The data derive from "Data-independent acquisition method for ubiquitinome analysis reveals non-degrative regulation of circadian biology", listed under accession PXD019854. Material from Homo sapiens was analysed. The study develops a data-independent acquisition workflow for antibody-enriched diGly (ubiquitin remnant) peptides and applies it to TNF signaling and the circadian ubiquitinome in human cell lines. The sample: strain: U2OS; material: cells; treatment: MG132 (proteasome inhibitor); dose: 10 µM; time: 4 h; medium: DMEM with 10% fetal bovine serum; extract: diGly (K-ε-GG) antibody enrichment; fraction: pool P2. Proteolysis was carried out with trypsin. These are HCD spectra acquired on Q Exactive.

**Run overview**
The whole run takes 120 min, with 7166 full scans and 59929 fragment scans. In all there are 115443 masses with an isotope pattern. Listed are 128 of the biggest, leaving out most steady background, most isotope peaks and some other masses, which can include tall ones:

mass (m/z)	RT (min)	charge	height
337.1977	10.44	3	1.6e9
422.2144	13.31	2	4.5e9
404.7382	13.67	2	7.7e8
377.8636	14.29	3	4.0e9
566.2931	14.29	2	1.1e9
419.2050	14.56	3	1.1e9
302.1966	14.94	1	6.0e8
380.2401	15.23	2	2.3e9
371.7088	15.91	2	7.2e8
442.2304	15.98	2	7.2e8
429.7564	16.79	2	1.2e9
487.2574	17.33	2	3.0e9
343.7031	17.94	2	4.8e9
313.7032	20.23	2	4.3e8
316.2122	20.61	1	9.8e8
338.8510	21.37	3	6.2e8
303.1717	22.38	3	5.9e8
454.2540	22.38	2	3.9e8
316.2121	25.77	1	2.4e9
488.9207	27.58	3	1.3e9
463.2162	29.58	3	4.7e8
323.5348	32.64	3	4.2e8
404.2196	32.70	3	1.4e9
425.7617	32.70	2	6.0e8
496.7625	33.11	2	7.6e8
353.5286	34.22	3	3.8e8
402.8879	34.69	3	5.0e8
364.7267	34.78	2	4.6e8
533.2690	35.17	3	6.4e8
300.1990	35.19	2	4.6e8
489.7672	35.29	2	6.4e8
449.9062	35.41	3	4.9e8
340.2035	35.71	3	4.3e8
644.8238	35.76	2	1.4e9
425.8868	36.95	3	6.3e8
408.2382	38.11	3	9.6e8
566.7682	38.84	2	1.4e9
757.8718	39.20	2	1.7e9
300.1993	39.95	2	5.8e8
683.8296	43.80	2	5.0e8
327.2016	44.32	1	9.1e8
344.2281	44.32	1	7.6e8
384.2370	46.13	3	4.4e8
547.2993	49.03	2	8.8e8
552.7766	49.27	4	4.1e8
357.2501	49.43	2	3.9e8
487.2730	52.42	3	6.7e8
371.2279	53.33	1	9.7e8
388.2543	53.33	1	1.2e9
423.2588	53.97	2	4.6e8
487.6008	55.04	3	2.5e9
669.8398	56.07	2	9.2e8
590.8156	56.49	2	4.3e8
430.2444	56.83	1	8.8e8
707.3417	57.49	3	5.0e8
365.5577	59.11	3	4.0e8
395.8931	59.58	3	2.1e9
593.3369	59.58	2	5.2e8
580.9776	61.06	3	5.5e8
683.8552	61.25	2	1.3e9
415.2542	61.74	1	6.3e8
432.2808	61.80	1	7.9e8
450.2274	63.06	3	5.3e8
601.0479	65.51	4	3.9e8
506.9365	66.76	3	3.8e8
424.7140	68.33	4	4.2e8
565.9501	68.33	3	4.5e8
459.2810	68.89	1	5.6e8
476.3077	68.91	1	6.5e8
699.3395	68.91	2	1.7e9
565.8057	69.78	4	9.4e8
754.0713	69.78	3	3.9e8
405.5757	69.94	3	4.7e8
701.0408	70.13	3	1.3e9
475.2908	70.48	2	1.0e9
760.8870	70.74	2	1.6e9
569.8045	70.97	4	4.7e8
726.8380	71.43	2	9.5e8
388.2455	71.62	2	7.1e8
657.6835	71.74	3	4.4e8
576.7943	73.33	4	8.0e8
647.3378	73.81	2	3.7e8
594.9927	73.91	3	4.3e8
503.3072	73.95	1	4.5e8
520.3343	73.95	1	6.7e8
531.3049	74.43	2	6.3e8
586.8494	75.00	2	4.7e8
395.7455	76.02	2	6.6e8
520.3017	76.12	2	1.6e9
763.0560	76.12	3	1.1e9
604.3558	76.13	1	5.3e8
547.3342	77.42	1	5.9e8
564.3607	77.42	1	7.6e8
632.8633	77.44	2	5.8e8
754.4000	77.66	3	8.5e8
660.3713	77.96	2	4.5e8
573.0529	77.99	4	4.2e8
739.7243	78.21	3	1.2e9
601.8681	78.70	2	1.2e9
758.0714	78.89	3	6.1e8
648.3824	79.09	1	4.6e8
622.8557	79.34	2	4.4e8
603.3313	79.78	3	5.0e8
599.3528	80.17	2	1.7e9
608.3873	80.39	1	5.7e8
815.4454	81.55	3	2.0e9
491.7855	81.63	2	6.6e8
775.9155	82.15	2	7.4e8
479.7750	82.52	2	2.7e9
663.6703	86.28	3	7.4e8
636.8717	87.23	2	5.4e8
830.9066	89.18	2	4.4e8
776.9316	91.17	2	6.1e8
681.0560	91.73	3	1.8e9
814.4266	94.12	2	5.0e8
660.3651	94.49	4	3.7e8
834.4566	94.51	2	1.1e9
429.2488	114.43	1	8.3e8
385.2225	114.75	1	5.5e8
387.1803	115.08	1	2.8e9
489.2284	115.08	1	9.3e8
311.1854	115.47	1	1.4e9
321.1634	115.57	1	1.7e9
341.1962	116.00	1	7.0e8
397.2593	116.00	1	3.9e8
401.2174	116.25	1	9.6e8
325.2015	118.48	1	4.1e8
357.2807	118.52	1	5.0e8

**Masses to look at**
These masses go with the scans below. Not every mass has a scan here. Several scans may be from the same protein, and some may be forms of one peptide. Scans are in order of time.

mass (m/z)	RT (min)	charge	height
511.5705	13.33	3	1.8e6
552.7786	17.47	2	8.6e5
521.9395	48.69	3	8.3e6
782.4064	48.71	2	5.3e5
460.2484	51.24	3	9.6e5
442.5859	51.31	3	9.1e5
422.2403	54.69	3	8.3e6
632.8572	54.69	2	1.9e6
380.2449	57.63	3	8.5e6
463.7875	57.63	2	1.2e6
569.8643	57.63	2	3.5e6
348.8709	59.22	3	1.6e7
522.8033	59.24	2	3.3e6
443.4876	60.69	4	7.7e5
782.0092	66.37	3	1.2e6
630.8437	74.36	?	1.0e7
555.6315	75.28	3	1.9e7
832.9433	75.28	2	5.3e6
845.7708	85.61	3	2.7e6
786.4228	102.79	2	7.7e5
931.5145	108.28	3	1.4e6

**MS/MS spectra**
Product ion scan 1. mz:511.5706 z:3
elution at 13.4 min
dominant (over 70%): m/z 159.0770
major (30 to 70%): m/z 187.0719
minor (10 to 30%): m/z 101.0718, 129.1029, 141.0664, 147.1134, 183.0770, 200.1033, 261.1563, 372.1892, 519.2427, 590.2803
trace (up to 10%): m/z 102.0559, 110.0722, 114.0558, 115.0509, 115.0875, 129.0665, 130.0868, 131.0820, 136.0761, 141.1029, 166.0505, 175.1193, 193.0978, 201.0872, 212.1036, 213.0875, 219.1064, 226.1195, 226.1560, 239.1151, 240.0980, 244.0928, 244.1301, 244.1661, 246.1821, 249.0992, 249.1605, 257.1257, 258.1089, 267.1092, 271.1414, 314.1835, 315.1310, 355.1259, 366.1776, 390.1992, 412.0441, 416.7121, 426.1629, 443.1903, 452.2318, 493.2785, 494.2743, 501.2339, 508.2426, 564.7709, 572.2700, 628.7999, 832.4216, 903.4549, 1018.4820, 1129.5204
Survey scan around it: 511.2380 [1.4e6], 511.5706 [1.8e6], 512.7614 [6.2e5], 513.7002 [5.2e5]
Interpreted peaks: y1 = 147.1134, y2 = 261.1563, y2(2+) = 131.0820, y3 = 390.1992, y4 = 519.2427, y5 = 590.2803, y6 = 832.4216, y6(2+) = 416.7121, y7 = 903.4549, y7(2+) = 452.2318, y8 = 1018.4820, b2 = 187.0719, b3 = 258.1089, y1-18 = 129.1029, y1-17 = 130.0868, y2-17 = 244.1301, y3-18 = 372.1892, y4-18 = 501.2339, y5-18 = 572.2700, y9-17 = 1129.5204, y9-18(2+) = 564.7709, y10-18(2+) = 628.7999, b3-18 = 240.0980, a2 = 159.0770, internal AE-18 = 183.0770, internal AQ = 200.1033, internal AE = 201.0872, internal QD = 244.0928, internal QQ = 257.1257, internal AAQ = 271.1414, internal AK[+114.0429] = 314.1835, internal QDA = 315.1310, internal AQQD = 443.1903, Q immonium = 101.0718, E immonium = 102.0559
First choice: DAAQQDAK[+114.0429]AEENK isolated at M+1 - 98%

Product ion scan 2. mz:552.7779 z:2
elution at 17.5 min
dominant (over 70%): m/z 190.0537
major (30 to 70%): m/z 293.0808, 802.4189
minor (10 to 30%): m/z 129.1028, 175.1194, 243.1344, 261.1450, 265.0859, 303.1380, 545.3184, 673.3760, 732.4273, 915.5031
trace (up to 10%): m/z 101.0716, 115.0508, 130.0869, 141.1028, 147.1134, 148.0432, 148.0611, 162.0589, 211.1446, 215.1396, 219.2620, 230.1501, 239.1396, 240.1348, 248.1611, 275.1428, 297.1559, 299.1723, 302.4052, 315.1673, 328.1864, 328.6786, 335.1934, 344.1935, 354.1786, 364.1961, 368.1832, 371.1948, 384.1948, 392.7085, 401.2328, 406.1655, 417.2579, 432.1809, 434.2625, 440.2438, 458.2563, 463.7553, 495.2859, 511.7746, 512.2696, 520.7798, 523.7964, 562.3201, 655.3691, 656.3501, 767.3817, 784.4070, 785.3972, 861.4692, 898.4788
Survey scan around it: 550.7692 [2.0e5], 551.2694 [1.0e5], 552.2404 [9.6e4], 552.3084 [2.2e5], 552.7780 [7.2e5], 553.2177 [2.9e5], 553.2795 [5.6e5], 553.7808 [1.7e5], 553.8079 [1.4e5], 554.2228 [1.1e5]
Interpreted peaks: y1 = 175.1194, y2 = 417.2579, y3 = 545.3184, y4 = 673.3760, y5 = 802.4189, y6 = 915.5031, y6(2+) = 458.2563, b1 = 190.0537, b2 = 303.1380, b3 = 432.1809, y4-18 = 655.3691, y4-17 = 656.3501, y4-17(2+) = 328.6786, y5-18 = 784.4070, y5-17 = 785.3972, y5-18(2+) = 392.7085, y6-17 = 898.4788, b2-64 = 239.1396, b3-64 = 368.1832, a1 = 162.0589, a2 = 275.1428, precursor-64(2+) = 520.7798, internal IE-28 = 215.1396, internal IE = 243.1344, internal IEQ = 371.1948, Q immonium = 101.0716
First choice: [+42.0106]-M[+15.9949]IEQQK[+114.0429]R - 99%

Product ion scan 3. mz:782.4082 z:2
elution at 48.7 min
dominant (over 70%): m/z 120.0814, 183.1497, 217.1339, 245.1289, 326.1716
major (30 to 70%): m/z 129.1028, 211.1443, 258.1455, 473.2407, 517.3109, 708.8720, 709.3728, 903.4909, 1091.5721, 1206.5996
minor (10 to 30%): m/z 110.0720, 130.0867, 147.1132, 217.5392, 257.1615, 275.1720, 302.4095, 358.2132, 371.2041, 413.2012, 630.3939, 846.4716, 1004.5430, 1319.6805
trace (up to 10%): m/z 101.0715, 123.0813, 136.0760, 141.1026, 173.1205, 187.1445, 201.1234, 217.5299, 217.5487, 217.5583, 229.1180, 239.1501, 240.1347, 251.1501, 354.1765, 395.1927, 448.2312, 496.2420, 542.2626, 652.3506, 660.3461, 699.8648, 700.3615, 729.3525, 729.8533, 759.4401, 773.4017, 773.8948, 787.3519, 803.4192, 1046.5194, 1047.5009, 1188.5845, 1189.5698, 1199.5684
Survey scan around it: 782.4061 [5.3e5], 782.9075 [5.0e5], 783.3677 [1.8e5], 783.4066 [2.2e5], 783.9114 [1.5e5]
Interpreted peaks: y1 = 147.1132, y2 = 275.1720, y3 = 517.3109, y4 = 630.3939, y5 = 759.4401, y6 = 846.4716, y7 = 903.4909, y8 = 1004.5430, y9 = 1091.5721, y10 = 1206.5996, y11 = 1319.6805, y11(2+) = 660.3461, y12(2+) = 708.8720, b2 = 245.1289, b3 = 358.2132, b4 = 473.2407, b10 = 1047.5009, y1-18 = 129.1028, y1-17 = 130.0867, y2-18 = 257.1615, y2-17 = 258.1455, y10-18 = 1188.5845, y10-17 = 1189.5698, y12-18(2+) = 699.8648, y12-17(2+) = 700.3615, b5-18 = 542.2626, a2 = 217.1339, precursor-18(2+) = 773.4017, precursor-17(2+) = 773.8948, internal PL-28 = 183.1497, internal LD-28 = 201.1234, internal PL = 211.1443, internal LD = 229.1180, internal PLD = 326.1716, internal K[+114.0429]Q = 371.2041, internal PLDS = 413.2012, Q immonium = 101.0715, F immonium = 120.0814, y12(2+)+i = 709.3728
First choice: FPLDSTGSELK[+114.0429]QK - 99%

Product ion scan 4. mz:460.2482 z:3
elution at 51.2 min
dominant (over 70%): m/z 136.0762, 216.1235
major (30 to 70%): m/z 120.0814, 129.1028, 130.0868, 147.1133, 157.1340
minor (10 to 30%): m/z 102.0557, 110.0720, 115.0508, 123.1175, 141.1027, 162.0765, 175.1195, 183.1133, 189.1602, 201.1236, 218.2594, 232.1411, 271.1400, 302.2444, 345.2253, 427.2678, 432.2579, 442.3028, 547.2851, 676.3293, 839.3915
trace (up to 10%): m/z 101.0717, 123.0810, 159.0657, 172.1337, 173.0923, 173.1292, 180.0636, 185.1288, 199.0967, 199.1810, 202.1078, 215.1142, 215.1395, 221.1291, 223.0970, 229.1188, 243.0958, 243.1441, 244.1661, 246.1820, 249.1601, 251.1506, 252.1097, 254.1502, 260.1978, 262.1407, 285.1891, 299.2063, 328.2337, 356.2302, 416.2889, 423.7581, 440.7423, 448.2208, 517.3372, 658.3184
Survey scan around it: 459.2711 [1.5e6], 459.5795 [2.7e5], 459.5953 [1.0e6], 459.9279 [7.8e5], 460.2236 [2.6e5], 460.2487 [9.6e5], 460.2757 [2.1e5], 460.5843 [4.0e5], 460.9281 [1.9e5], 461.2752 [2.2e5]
Interpreted peaks: y1 = 175.1195, y2 = 232.1411, y3 = 345.2253, y4 = 432.2579, y5 = 547.2851, y6 = 676.3293, y7 = 839.3915, b2 = 185.1288, b3 = 427.2678, y2-17 = 215.1142, y6-18 = 658.3184, a2 = 157.1340, E immonium = 102.0557, Y immonium = 136.0762
First choice: ALK[+114.0429]IYEDSLGR - 99%

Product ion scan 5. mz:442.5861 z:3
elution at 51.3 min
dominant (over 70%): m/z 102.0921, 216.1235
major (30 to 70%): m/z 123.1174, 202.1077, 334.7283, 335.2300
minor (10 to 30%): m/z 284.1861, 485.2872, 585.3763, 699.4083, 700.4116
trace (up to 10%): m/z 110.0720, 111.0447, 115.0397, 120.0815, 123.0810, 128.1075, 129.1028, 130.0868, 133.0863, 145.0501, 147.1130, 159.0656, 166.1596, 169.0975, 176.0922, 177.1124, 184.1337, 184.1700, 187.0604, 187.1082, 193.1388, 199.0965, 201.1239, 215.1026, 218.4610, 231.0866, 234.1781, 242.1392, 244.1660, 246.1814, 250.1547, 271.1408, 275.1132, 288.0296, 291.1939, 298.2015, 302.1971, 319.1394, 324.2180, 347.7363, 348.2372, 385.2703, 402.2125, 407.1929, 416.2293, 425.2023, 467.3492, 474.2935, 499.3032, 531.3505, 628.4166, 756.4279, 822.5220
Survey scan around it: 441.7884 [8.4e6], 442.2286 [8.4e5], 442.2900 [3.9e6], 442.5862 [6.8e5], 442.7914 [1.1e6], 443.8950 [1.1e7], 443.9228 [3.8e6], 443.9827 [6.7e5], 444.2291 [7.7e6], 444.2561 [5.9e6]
Interpreted peaks: y1 = 147.1130, y2 = 246.1814, y4 = 474.2935, y6 = 699.4083, y7 = 756.4279, b2 = 215.1026, y1-18 = 129.1028, y1-17 = 130.0868, a2 = 187.1082
First choice: VDLK[+114.0429]GPQIDVK - 70%

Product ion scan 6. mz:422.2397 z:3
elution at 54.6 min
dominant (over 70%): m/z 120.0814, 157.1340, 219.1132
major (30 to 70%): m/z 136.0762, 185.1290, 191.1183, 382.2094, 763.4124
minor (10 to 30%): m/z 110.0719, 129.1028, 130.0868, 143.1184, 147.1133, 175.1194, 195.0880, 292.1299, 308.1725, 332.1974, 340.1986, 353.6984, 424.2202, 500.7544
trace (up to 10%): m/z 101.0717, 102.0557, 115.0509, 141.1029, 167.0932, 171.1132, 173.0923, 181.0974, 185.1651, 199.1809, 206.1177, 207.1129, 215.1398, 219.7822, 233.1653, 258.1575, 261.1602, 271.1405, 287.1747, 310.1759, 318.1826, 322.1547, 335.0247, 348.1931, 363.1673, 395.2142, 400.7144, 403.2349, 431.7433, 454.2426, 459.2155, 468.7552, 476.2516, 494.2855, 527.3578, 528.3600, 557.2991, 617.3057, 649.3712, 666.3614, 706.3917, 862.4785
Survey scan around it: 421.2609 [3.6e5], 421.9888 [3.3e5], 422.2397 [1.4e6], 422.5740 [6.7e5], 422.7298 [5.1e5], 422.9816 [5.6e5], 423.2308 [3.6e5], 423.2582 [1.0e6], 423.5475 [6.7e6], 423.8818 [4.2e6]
Interpreted peaks: y1 = 147.1133, y2 = 310.1759, y3 = 424.2202, y4 = 666.3614, y5 = 763.4124, y5(2+) = 382.2094, y6 = 862.4785, y6(2+) = 431.7433, b2 = 185.1290, b3 = 332.1974, b4 = 403.2349, y1-18 = 129.1028, y1-17 = 130.0868, a2 = 157.1340, internal AV-28 = 143.1184, internal AV = 171.1132, internal FA-28 = 191.1183, internal FA = 219.1132, internal LF-28 = 233.1653, internal LF = 261.1602, internal FAV = 318.1826, internal PK[+114.0429] = 340.1986, internal PK[+114.0429]N = 454.2426, internal PK[+114.0429]NY = 617.3057, F immonium = 120.0814, Y immonium = 136.0762
First choice: ALFAVPK[+114.0429]NYK - 99%

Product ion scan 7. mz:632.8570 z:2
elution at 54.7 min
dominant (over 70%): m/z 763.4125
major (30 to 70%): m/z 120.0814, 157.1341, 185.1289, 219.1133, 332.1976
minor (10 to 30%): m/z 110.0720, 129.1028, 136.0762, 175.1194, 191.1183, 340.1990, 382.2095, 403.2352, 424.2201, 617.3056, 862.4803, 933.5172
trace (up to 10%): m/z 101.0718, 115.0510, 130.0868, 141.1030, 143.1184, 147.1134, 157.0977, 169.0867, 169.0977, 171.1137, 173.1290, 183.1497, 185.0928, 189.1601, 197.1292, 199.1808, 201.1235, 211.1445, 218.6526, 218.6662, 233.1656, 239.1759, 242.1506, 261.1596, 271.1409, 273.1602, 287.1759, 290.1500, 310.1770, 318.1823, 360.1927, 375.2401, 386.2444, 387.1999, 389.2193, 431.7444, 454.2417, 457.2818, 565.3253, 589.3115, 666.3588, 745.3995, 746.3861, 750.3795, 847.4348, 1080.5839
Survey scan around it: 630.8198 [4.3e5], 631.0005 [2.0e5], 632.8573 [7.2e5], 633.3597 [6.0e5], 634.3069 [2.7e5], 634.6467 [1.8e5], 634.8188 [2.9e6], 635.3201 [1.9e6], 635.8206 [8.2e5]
Same neutral mass as scan 6, at another charge and at about the same time. Recurring here: scan 6's y1, y2, y3, y4, y5, y5(2+), y6 and y6(2+).
Interpreted peaks: y1 = 147.1134, y2 = 310.1770, y3 = 424.2201, y4 = 666.3588, y5 = 763.4125, y5(2+) = 382.2095, y6 = 862.4803, y6(2+) = 431.7444, y7 = 933.5172, y8 = 1080.5839, b2 = 185.1289, b3 = 332.1976, b4 = 403.2352, y1-18 = 129.1028, y1-17 = 130.0868, y5-17 = 746.3861, a2 = 157.1341, a4 = 375.2401, internal AV-28 = 143.1184, internal AV = 171.1137, internal FA-28 = 191.1183, internal VP = 197.1292, internal FA = 219.1133, internal LF-28 = 233.1656, internal LF = 261.1596, internal FAV = 318.1823, internal PK[+114.0429] = 340.1990, internal PK[+114.0429]N = 454.2417, internal PK[+114.0429]NY = 617.3056, F immonium = 120.0814, Y immonium = 136.0762
First choice: ALFAVPK[+114.0429]NYK - 99%

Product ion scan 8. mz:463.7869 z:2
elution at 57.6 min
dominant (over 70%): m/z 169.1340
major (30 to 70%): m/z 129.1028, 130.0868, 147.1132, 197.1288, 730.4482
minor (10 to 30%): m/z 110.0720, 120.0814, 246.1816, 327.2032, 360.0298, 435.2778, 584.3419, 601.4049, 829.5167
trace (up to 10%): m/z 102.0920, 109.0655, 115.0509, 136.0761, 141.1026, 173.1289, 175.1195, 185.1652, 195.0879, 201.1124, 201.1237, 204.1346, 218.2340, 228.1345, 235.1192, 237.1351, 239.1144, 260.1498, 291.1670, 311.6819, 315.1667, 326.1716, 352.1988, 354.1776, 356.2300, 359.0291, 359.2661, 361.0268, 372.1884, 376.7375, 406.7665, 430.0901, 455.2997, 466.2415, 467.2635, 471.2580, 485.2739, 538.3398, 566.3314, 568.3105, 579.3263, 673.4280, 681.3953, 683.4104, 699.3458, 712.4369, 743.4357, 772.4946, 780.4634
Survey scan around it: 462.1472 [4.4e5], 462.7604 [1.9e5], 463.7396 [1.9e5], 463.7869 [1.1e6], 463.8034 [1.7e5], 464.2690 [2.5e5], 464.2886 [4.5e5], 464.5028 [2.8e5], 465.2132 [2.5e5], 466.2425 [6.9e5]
Interpreted peaks: y1 = 147.1132, y2 = 246.1816, y3 = 359.2661, y4 = 601.4049, y5 = 730.4482, y6 = 829.5167, b2 = 197.1288, b3 = 326.1716, b4 = 568.3105, b5 = 681.3953, b6 = 780.4634, y1-18 = 129.1028, y1-17 = 130.0868, y5-18 = 712.4369, a2 = 169.1340, internal EK[+114.0429]-18 = 354.1776, internal K[+114.0429]L = 356.2300, internal EK[+114.0429] = 372.1884, internal K[+114.0429]LV = 455.2997, internal EK[+114.0429]L-18 = 467.2635, internal VEK[+114.0429] = 471.2580, internal EK[+114.0429]L = 485.2739, internal VEK[+114.0429]L = 584.3419
First choice: PVEK[+114.0429]LVK - 99%

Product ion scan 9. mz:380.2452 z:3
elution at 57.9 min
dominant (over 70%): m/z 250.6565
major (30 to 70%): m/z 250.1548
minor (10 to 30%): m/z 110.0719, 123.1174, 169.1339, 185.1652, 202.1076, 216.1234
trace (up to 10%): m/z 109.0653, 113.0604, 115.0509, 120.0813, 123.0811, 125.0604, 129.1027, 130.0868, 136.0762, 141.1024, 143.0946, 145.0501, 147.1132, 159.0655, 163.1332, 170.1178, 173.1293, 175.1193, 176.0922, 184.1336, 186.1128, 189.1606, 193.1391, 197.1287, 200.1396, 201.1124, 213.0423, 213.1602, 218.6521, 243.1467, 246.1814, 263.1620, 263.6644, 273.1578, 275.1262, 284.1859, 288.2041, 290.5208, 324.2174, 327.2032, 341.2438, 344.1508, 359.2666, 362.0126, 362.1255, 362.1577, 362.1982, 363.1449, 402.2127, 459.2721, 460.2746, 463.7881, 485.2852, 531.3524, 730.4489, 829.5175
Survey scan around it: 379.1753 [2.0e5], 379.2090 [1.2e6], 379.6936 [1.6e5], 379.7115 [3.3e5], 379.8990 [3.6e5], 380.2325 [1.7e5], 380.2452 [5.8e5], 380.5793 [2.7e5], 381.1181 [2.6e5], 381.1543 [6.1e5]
Compared with scan 8, this peptide measures about 212.15 Da heavier. The two peak together, so the shorter may have broken off the longer in the ion source. The peaks in common include that scan's y1, y2, y3, y5 and y6.
Interpreted peaks: y1 = 147.1132, y2 = 246.1814, y3 = 359.2666, y5 = 730.4489, y6 = 829.5175, y7(2+) = 463.7881, b2 = 213.1602, y1-18 = 129.1027, y1-17 = 130.0868, a2 = 185.1652
First choice: VIPVEK[+114.0429]LVK - 90%

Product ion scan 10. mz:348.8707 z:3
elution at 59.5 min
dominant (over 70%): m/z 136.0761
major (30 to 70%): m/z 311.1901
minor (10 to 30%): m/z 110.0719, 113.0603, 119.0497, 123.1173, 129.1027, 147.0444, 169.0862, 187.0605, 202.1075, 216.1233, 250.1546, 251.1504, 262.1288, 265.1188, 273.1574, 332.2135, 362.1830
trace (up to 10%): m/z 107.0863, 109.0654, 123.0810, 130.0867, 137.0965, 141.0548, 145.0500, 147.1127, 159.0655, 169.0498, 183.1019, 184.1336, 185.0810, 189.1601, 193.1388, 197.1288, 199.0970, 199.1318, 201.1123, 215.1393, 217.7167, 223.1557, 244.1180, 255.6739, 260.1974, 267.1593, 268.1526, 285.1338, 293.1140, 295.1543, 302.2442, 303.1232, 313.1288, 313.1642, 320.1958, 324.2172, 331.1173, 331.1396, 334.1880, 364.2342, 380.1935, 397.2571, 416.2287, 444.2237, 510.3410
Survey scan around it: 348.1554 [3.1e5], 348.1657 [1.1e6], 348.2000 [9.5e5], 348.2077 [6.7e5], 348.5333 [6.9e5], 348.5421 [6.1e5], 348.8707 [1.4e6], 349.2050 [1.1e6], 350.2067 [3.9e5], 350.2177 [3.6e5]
Interpreted peaks: y1 = 147.1127, y2 = 260.1974, y3 = 397.2571, y3(2+) = 199.1318, y4 = 510.3410, y4(2+) = 255.6739, y5(2+) = 320.1958, y6(3+) = 268.1526, y1-18 = 129.1027, y1-17 = 130.0867, y5-18(2+) = 311.1901, internal ELH-18 = 362.1830, internal LHL = 364.2342, internal ELH = 380.1935, H immonium = 110.0719, Y immonium = 136.0761
First choice: K[+114.0429]YELHLK - 90%

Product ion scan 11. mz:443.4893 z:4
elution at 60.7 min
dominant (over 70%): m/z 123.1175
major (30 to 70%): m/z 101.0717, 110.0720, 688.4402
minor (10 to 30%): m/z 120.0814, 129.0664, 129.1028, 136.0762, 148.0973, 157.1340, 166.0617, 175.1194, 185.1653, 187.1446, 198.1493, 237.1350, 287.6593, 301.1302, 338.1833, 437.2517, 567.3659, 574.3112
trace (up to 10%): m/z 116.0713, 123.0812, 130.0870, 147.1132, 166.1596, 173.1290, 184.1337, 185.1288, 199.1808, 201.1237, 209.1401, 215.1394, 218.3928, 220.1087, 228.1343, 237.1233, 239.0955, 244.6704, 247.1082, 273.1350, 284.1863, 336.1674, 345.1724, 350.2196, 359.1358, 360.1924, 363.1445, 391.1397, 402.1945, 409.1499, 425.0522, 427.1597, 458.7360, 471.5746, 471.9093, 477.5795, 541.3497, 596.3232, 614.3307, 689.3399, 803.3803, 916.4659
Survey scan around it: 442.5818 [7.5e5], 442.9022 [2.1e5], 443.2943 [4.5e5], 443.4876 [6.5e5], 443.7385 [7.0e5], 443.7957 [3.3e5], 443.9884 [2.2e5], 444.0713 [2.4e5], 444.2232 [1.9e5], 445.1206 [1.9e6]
Interpreted peaks: y1 = 175.1194, y2 = 338.1833, y3 = 437.2517, y4 = 574.3112, y4(2+) = 287.6593, y5 = 689.3399, y5(2+) = 345.1724, y6 = 803.3803, y6(2+) = 402.1945, y7 = 916.4659, y7(2+) = 458.7360, y11(3+) = 477.5795, b2 = 129.0664, a2 = 101.0717, internal IVH = 350.2196, H immonium = 110.0720, Y immonium = 136.0762
First choice: GAIVHYTILNN[+0.9840]HVYR - 98%

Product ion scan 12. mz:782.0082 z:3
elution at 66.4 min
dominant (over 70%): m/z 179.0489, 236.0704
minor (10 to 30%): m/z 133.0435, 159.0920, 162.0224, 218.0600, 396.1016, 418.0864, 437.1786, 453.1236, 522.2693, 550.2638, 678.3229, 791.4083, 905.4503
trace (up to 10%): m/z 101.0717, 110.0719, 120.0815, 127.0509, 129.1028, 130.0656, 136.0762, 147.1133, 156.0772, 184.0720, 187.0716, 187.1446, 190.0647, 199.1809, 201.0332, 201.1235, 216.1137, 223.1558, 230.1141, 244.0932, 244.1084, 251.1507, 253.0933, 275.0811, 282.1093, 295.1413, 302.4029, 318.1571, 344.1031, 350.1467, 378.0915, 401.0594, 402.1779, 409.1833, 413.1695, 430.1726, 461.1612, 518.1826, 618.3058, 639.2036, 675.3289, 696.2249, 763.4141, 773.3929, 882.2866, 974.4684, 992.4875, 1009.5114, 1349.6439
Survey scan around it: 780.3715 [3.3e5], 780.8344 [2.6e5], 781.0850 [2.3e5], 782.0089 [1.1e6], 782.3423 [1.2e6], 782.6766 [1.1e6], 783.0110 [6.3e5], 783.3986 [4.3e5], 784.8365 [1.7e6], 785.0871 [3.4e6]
Interpreted peaks: y1 = 179.0489, y2 = 236.0704, y3 = 396.1016, y4 = 453.1236, y5 = 639.2036, y6 = 696.2249, y8 = 882.2866, b4 = 437.1786, b5 = 550.2638, b6 = 678.3229, b7 = 791.4083, b8 = 905.4503, b9 = 992.4875, b11 = 1349.6439, b11(2+) = 675.3289, y2-18 = 218.0600, y3-18 = 378.0915, b3-18 = 282.1093, b7-18 = 773.3929, b9-18 = 974.4684, a4 = 409.1833, a5 = 522.2693, a7 = 763.4141, internal GE = 187.0716, internal GW-28 = 216.1137, internal HI-28 = 223.1558, internal GEG = 244.0932, internal GW = 244.1084, internal HI = 251.1507, internal DH = 253.0933, internal GC[+57.0215]G = 275.0811, internal PDH = 350.1467, internal GEGW = 430.1726, internal GWGC[+57.0215] = 461.1612, Q immonium = 101.0717, H immonium = 110.0719, C(cam) immonium = 133.0435, W immonium = 159.0920
First choice: SPDHIQLNSK[+114.0429]DIGEGWGC[+57.0215]GC[+57.0215] - 99%

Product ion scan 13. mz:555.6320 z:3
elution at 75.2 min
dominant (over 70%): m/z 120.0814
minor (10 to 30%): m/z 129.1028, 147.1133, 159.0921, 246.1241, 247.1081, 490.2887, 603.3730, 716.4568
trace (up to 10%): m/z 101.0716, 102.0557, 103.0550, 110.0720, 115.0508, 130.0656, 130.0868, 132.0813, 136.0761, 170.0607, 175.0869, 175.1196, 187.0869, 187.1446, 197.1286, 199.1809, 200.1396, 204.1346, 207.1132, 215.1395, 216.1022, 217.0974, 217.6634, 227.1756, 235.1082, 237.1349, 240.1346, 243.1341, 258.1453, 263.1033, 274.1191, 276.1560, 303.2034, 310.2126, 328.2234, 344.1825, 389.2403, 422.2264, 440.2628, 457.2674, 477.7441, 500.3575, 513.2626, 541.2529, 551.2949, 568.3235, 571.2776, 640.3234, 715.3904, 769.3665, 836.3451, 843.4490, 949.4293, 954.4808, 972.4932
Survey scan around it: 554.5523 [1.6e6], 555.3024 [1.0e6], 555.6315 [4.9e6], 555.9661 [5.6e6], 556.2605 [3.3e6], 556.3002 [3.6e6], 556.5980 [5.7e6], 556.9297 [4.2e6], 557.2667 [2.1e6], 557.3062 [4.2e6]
Interpreted peaks: y1 = 147.1133, y2 = 276.1560, y3 = 389.2403, y4 = 490.2887, y5 = 603.3730, y6 = 716.4568, b2 = 263.1033, b6 = 836.3451, b7 = 949.4293, y1-18 = 129.1028, y1-17 = 130.0868, y2-18 = 258.1453, y4-17(2+) = 237.1349, a2 = 235.1082, internal LT-28 = 187.1446, internal LT-18 = 197.1286, internal IL-28 = 199.1809, internal LT = 215.1395, internal IL = 227.1756, internal EI = 243.1341, internal LLT-18 = 310.2126, internal LLT = 328.2234, internal TLE = 344.1825, internal LTLE = 457.2674, E immonium = 102.0557, F immonium = 120.0814
First choice: FDSK[+114.0429]DEILLTLEK - 99%

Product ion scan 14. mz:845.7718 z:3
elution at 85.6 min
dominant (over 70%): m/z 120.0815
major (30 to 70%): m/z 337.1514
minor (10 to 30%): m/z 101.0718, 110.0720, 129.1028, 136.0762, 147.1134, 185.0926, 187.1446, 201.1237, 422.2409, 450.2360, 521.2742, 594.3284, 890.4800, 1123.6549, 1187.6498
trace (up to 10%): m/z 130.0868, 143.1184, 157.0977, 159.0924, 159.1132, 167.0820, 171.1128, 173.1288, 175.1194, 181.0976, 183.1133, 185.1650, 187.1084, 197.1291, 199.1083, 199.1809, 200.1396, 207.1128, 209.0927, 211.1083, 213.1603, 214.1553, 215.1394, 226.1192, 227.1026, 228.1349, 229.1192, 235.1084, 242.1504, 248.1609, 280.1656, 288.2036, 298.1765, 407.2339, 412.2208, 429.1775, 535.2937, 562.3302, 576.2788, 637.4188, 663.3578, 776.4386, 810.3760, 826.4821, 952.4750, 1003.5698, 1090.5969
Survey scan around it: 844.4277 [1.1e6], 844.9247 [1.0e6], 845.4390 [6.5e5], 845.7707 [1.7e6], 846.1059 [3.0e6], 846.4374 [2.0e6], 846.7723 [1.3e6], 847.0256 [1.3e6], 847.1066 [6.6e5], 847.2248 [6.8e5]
Interpreted peaks: y1 = 147.1134, y3 = 407.2339, y4 = 535.2937, y5 = 663.3578, y6 = 776.4386, y7 = 890.4800, y8 = 1003.5698, y9 = 1090.5969, y10 = 1187.6498, y10(2+) = 594.3284, b2 = 227.1026, y1-18 = 129.1028, y1-17 = 130.0868, y7-64 = 826.4821, y10-64 = 1123.6549, y10-64(2+) = 562.3302, b2-18 = 209.0927, b3-18 = 337.1514, b4-18 = 450.2360, b5-18 = 521.2742, a2 = 199.1083, internal PS-28 = 157.0977, internal PS-18 = 167.0820, internal SI-28 = 173.1288, internal SI-18 = 183.1133, internal PS = 185.0926, internal IN-28 = 200.1396, internal SI = 201.1237, internal SF-28 = 207.1128, internal QI-28 = 214.1553, internal PQ = 226.1192, internal IN = 228.1349, internal SF = 235.1084, internal QI = 242.1504, internal PSI-18 = 280.1656, internal PSI = 298.1765, internal PSIN = 412.2208, internal AK[+114.0429]DF = 576.2788, Q immonium = 101.0718, F immonium = 120.0815
First choice: EPQIAK[+114.0429]DFASFPSINLQQM[+15.9949]LK - 99%

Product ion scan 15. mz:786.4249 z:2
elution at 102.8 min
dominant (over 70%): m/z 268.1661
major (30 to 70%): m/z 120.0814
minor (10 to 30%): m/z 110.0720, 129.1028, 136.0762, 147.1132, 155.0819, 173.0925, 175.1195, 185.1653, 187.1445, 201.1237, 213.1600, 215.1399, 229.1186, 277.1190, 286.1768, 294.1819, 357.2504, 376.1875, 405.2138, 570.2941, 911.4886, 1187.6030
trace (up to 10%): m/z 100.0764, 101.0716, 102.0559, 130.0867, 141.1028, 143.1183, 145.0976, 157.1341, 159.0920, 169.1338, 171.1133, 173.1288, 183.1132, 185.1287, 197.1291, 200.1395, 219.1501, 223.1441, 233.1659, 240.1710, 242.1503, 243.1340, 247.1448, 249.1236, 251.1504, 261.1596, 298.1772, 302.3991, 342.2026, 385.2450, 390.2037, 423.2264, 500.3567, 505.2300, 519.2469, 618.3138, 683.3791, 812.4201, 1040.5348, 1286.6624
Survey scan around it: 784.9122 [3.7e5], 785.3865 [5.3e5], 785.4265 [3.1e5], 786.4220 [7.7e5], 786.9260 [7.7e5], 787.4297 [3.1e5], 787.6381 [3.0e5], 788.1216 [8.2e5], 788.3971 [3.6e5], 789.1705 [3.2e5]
Interpreted peaks: y1 = 147.1132, y2 = 294.1819, y3 = 423.2264, y4 = 570.2941, y5 = 683.3791, y6 = 812.4201, y7 = 911.4886, y8 = 1040.5348, y9 = 1187.6030, y10 = 1286.6624, b2 = 173.0925, b3 = 286.1768, b4 = 385.2450, y1-18 = 129.1028, y1-17 = 130.0867, y3-18 = 405.2138, b2-18 = 155.0819, b3-18 = 268.1661, a2 = 145.0976, a4 = 357.2504, internal LV-28 = 185.1653, internal TL-28 = 187.1445, internal TL-18 = 197.1291, internal EV-28 = 201.1237, internal LV = 213.1600, internal TL = 215.1399, internal VF-28 = 219.1501, internal EV = 229.1186, internal LF-28 = 233.1659, internal EL = 243.1340, internal VF = 247.1448, internal FE-28 = 249.1236, internal LF = 261.1596, internal FE = 277.1190, internal VEL = 342.2026, internal VFE = 376.1875, internal ELF = 390.2037, internal FEVE = 505.2300, internal ELFE = 519.2469, E immonium = 102.0559, F immonium = 120.0814
First choice: ATLVFEVELFEFK - 99%

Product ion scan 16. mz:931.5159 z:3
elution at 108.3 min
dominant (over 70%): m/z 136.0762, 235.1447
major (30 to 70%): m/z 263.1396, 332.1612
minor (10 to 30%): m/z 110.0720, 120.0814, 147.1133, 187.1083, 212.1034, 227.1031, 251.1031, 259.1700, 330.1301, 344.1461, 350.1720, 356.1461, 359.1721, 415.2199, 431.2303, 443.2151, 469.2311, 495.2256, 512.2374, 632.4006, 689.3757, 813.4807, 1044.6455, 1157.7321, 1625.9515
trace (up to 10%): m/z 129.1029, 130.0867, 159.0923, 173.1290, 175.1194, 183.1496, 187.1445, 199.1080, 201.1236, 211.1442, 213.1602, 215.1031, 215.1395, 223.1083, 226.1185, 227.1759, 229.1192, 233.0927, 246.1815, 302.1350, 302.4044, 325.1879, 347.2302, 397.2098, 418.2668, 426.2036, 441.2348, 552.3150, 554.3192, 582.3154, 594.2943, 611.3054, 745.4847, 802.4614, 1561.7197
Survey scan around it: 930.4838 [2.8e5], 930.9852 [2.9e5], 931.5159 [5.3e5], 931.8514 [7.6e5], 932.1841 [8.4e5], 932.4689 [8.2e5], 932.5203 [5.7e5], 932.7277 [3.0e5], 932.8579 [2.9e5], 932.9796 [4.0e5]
Interpreted peaks: y1 = 147.1133, y2 = 246.1815, y3 = 347.2302, y4 = 418.2668, y6 = 632.4006, y7 = 745.4847, y9 = 1044.6455, y10 = 1157.7321, y14 = 1625.9515, y14(2+) = 813.4807, b2 = 263.1396, b3 = 426.2036, y1-18 = 129.1029, y1-17 = 130.0867, y4-17(2+) = 201.1236, b4-18 = 495.2256, b5-18 = 594.2943, a2 = 235.1447, internal IP-28 = 183.1496, internal SV = 187.1083, internal IT-28 = 187.1445, internal PE-28 = 199.1080, internal IP = 211.1442, internal VL = 213.1602, internal DV = 215.1031, internal IT = 215.1395, internal YS-28 = 223.1083, internal PE = 227.1031, internal IL = 227.1759, internal LD = 229.1192, internal YS-18 = 233.0927, internal YS = 251.1031, internal DDV = 330.1301, internal VYS-18 = 332.1612, internal LDD = 344.1461, internal VYS = 350.1720, internal PEE = 356.1461, internal SVLD = 415.2199, internal VLDD = 443.2151, internal IPEE = 469.2311, internal PEEIL = 582.3154, Y immonium = 136.0762
First choice: YVYSVLDDVIPEEILGK[+114.0429]ITLATVK - 90%

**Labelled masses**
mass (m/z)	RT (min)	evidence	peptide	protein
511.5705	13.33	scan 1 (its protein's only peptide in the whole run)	DAAQQDAK[+114.0429]AEENK isolated at M+1	UBFD1 (rests on one peptide)
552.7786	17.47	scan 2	[+42.0106]-M[+15.9949]IEQQK[+114.0429]R	SNRNP40
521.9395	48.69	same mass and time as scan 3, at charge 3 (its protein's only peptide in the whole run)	FPLDSTGSELK[+114.0429]QK	UBFD1 (rests on one peptide)
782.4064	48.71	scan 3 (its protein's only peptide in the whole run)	FPLDSTGSELK[+114.0429]QK	UBFD1 (rests on one peptide)
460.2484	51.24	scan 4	ALK[+114.0429]IYEDSLGR	NPHP3
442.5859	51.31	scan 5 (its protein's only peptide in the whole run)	VDLK[+114.0429]GPQIDVK (uncertain)	AHNAK2, if the peptide is right (rests on one peptide)
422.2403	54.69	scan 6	ALFAVPK[+114.0429]NYK	NUDT21
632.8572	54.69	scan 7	ALFAVPK[+114.0429]NYK	NUDT21
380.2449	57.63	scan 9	VIPVEK[+114.0429]LVK	MAPRE2
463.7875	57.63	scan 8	PVEK[+114.0429]LVK	MAPRE2 (or a close relative)
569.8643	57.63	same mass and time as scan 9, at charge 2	VIPVEK[+114.0429]LVK	MAPRE2
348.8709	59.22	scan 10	K[+114.0429]YELHLK	FKBP4
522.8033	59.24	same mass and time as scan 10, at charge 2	K[+114.0429]YELHLK	FKBP4
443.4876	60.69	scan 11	GAIVHYTILNN[+0.9840]HVYR	POGLUT3
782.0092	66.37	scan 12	SPDHIQLNSK[+114.0429]DIGEGWGC[+57.0215]GC[+57.0215]	RAB43
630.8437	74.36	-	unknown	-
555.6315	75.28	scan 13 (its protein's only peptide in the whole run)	FDSK[+114.0429]DEILLTLEK	PMPCA (rests on one peptide)
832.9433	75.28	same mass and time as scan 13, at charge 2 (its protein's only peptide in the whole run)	FDSK[+114.0429]DEILLTLEK	PMPCA (rests on one peptide)
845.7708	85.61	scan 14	EPQIAK[+114.0429]DFASFPSINLQQM[+15.9949]LK	POGLUT3
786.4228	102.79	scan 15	ATLVFEVELFEFK	FKBP4
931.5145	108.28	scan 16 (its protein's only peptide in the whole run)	YVYSVLDDVIPEEILGK[+114.0429]ITLATVK	MAP2K4 (rests on one peptide)

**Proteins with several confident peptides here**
- Scans 1 and 3: 2 peptides of Ubiquitin domain-containing protein UBFD1 (UBFD1, O14562). These scans cover residues 101-113 and 168-180 of its 309 residues.
- Scans 8 and 9: 2 peptides of Microtubule-associated protein RP/EB family member 2 (MAPRE2, Q15555). These scans cover residues 133-141 of its 327 residues. 1 of the peptides could also come from a close relative.
- Scans 10 and 15: 2 peptides of Peptidyl-prolyl cis-trans isomerase FKBP4 (FKBP4, Q02790). These scans cover residues 126-138 and 244-250 of its 459 residues.
- Scans 11 and 14: 2 peptides of Protein O-glucosyltransferase 3 (POGLUT3, Q7Z4H8). These scans cover residues 160-180 and 191-205 of its 507 residues.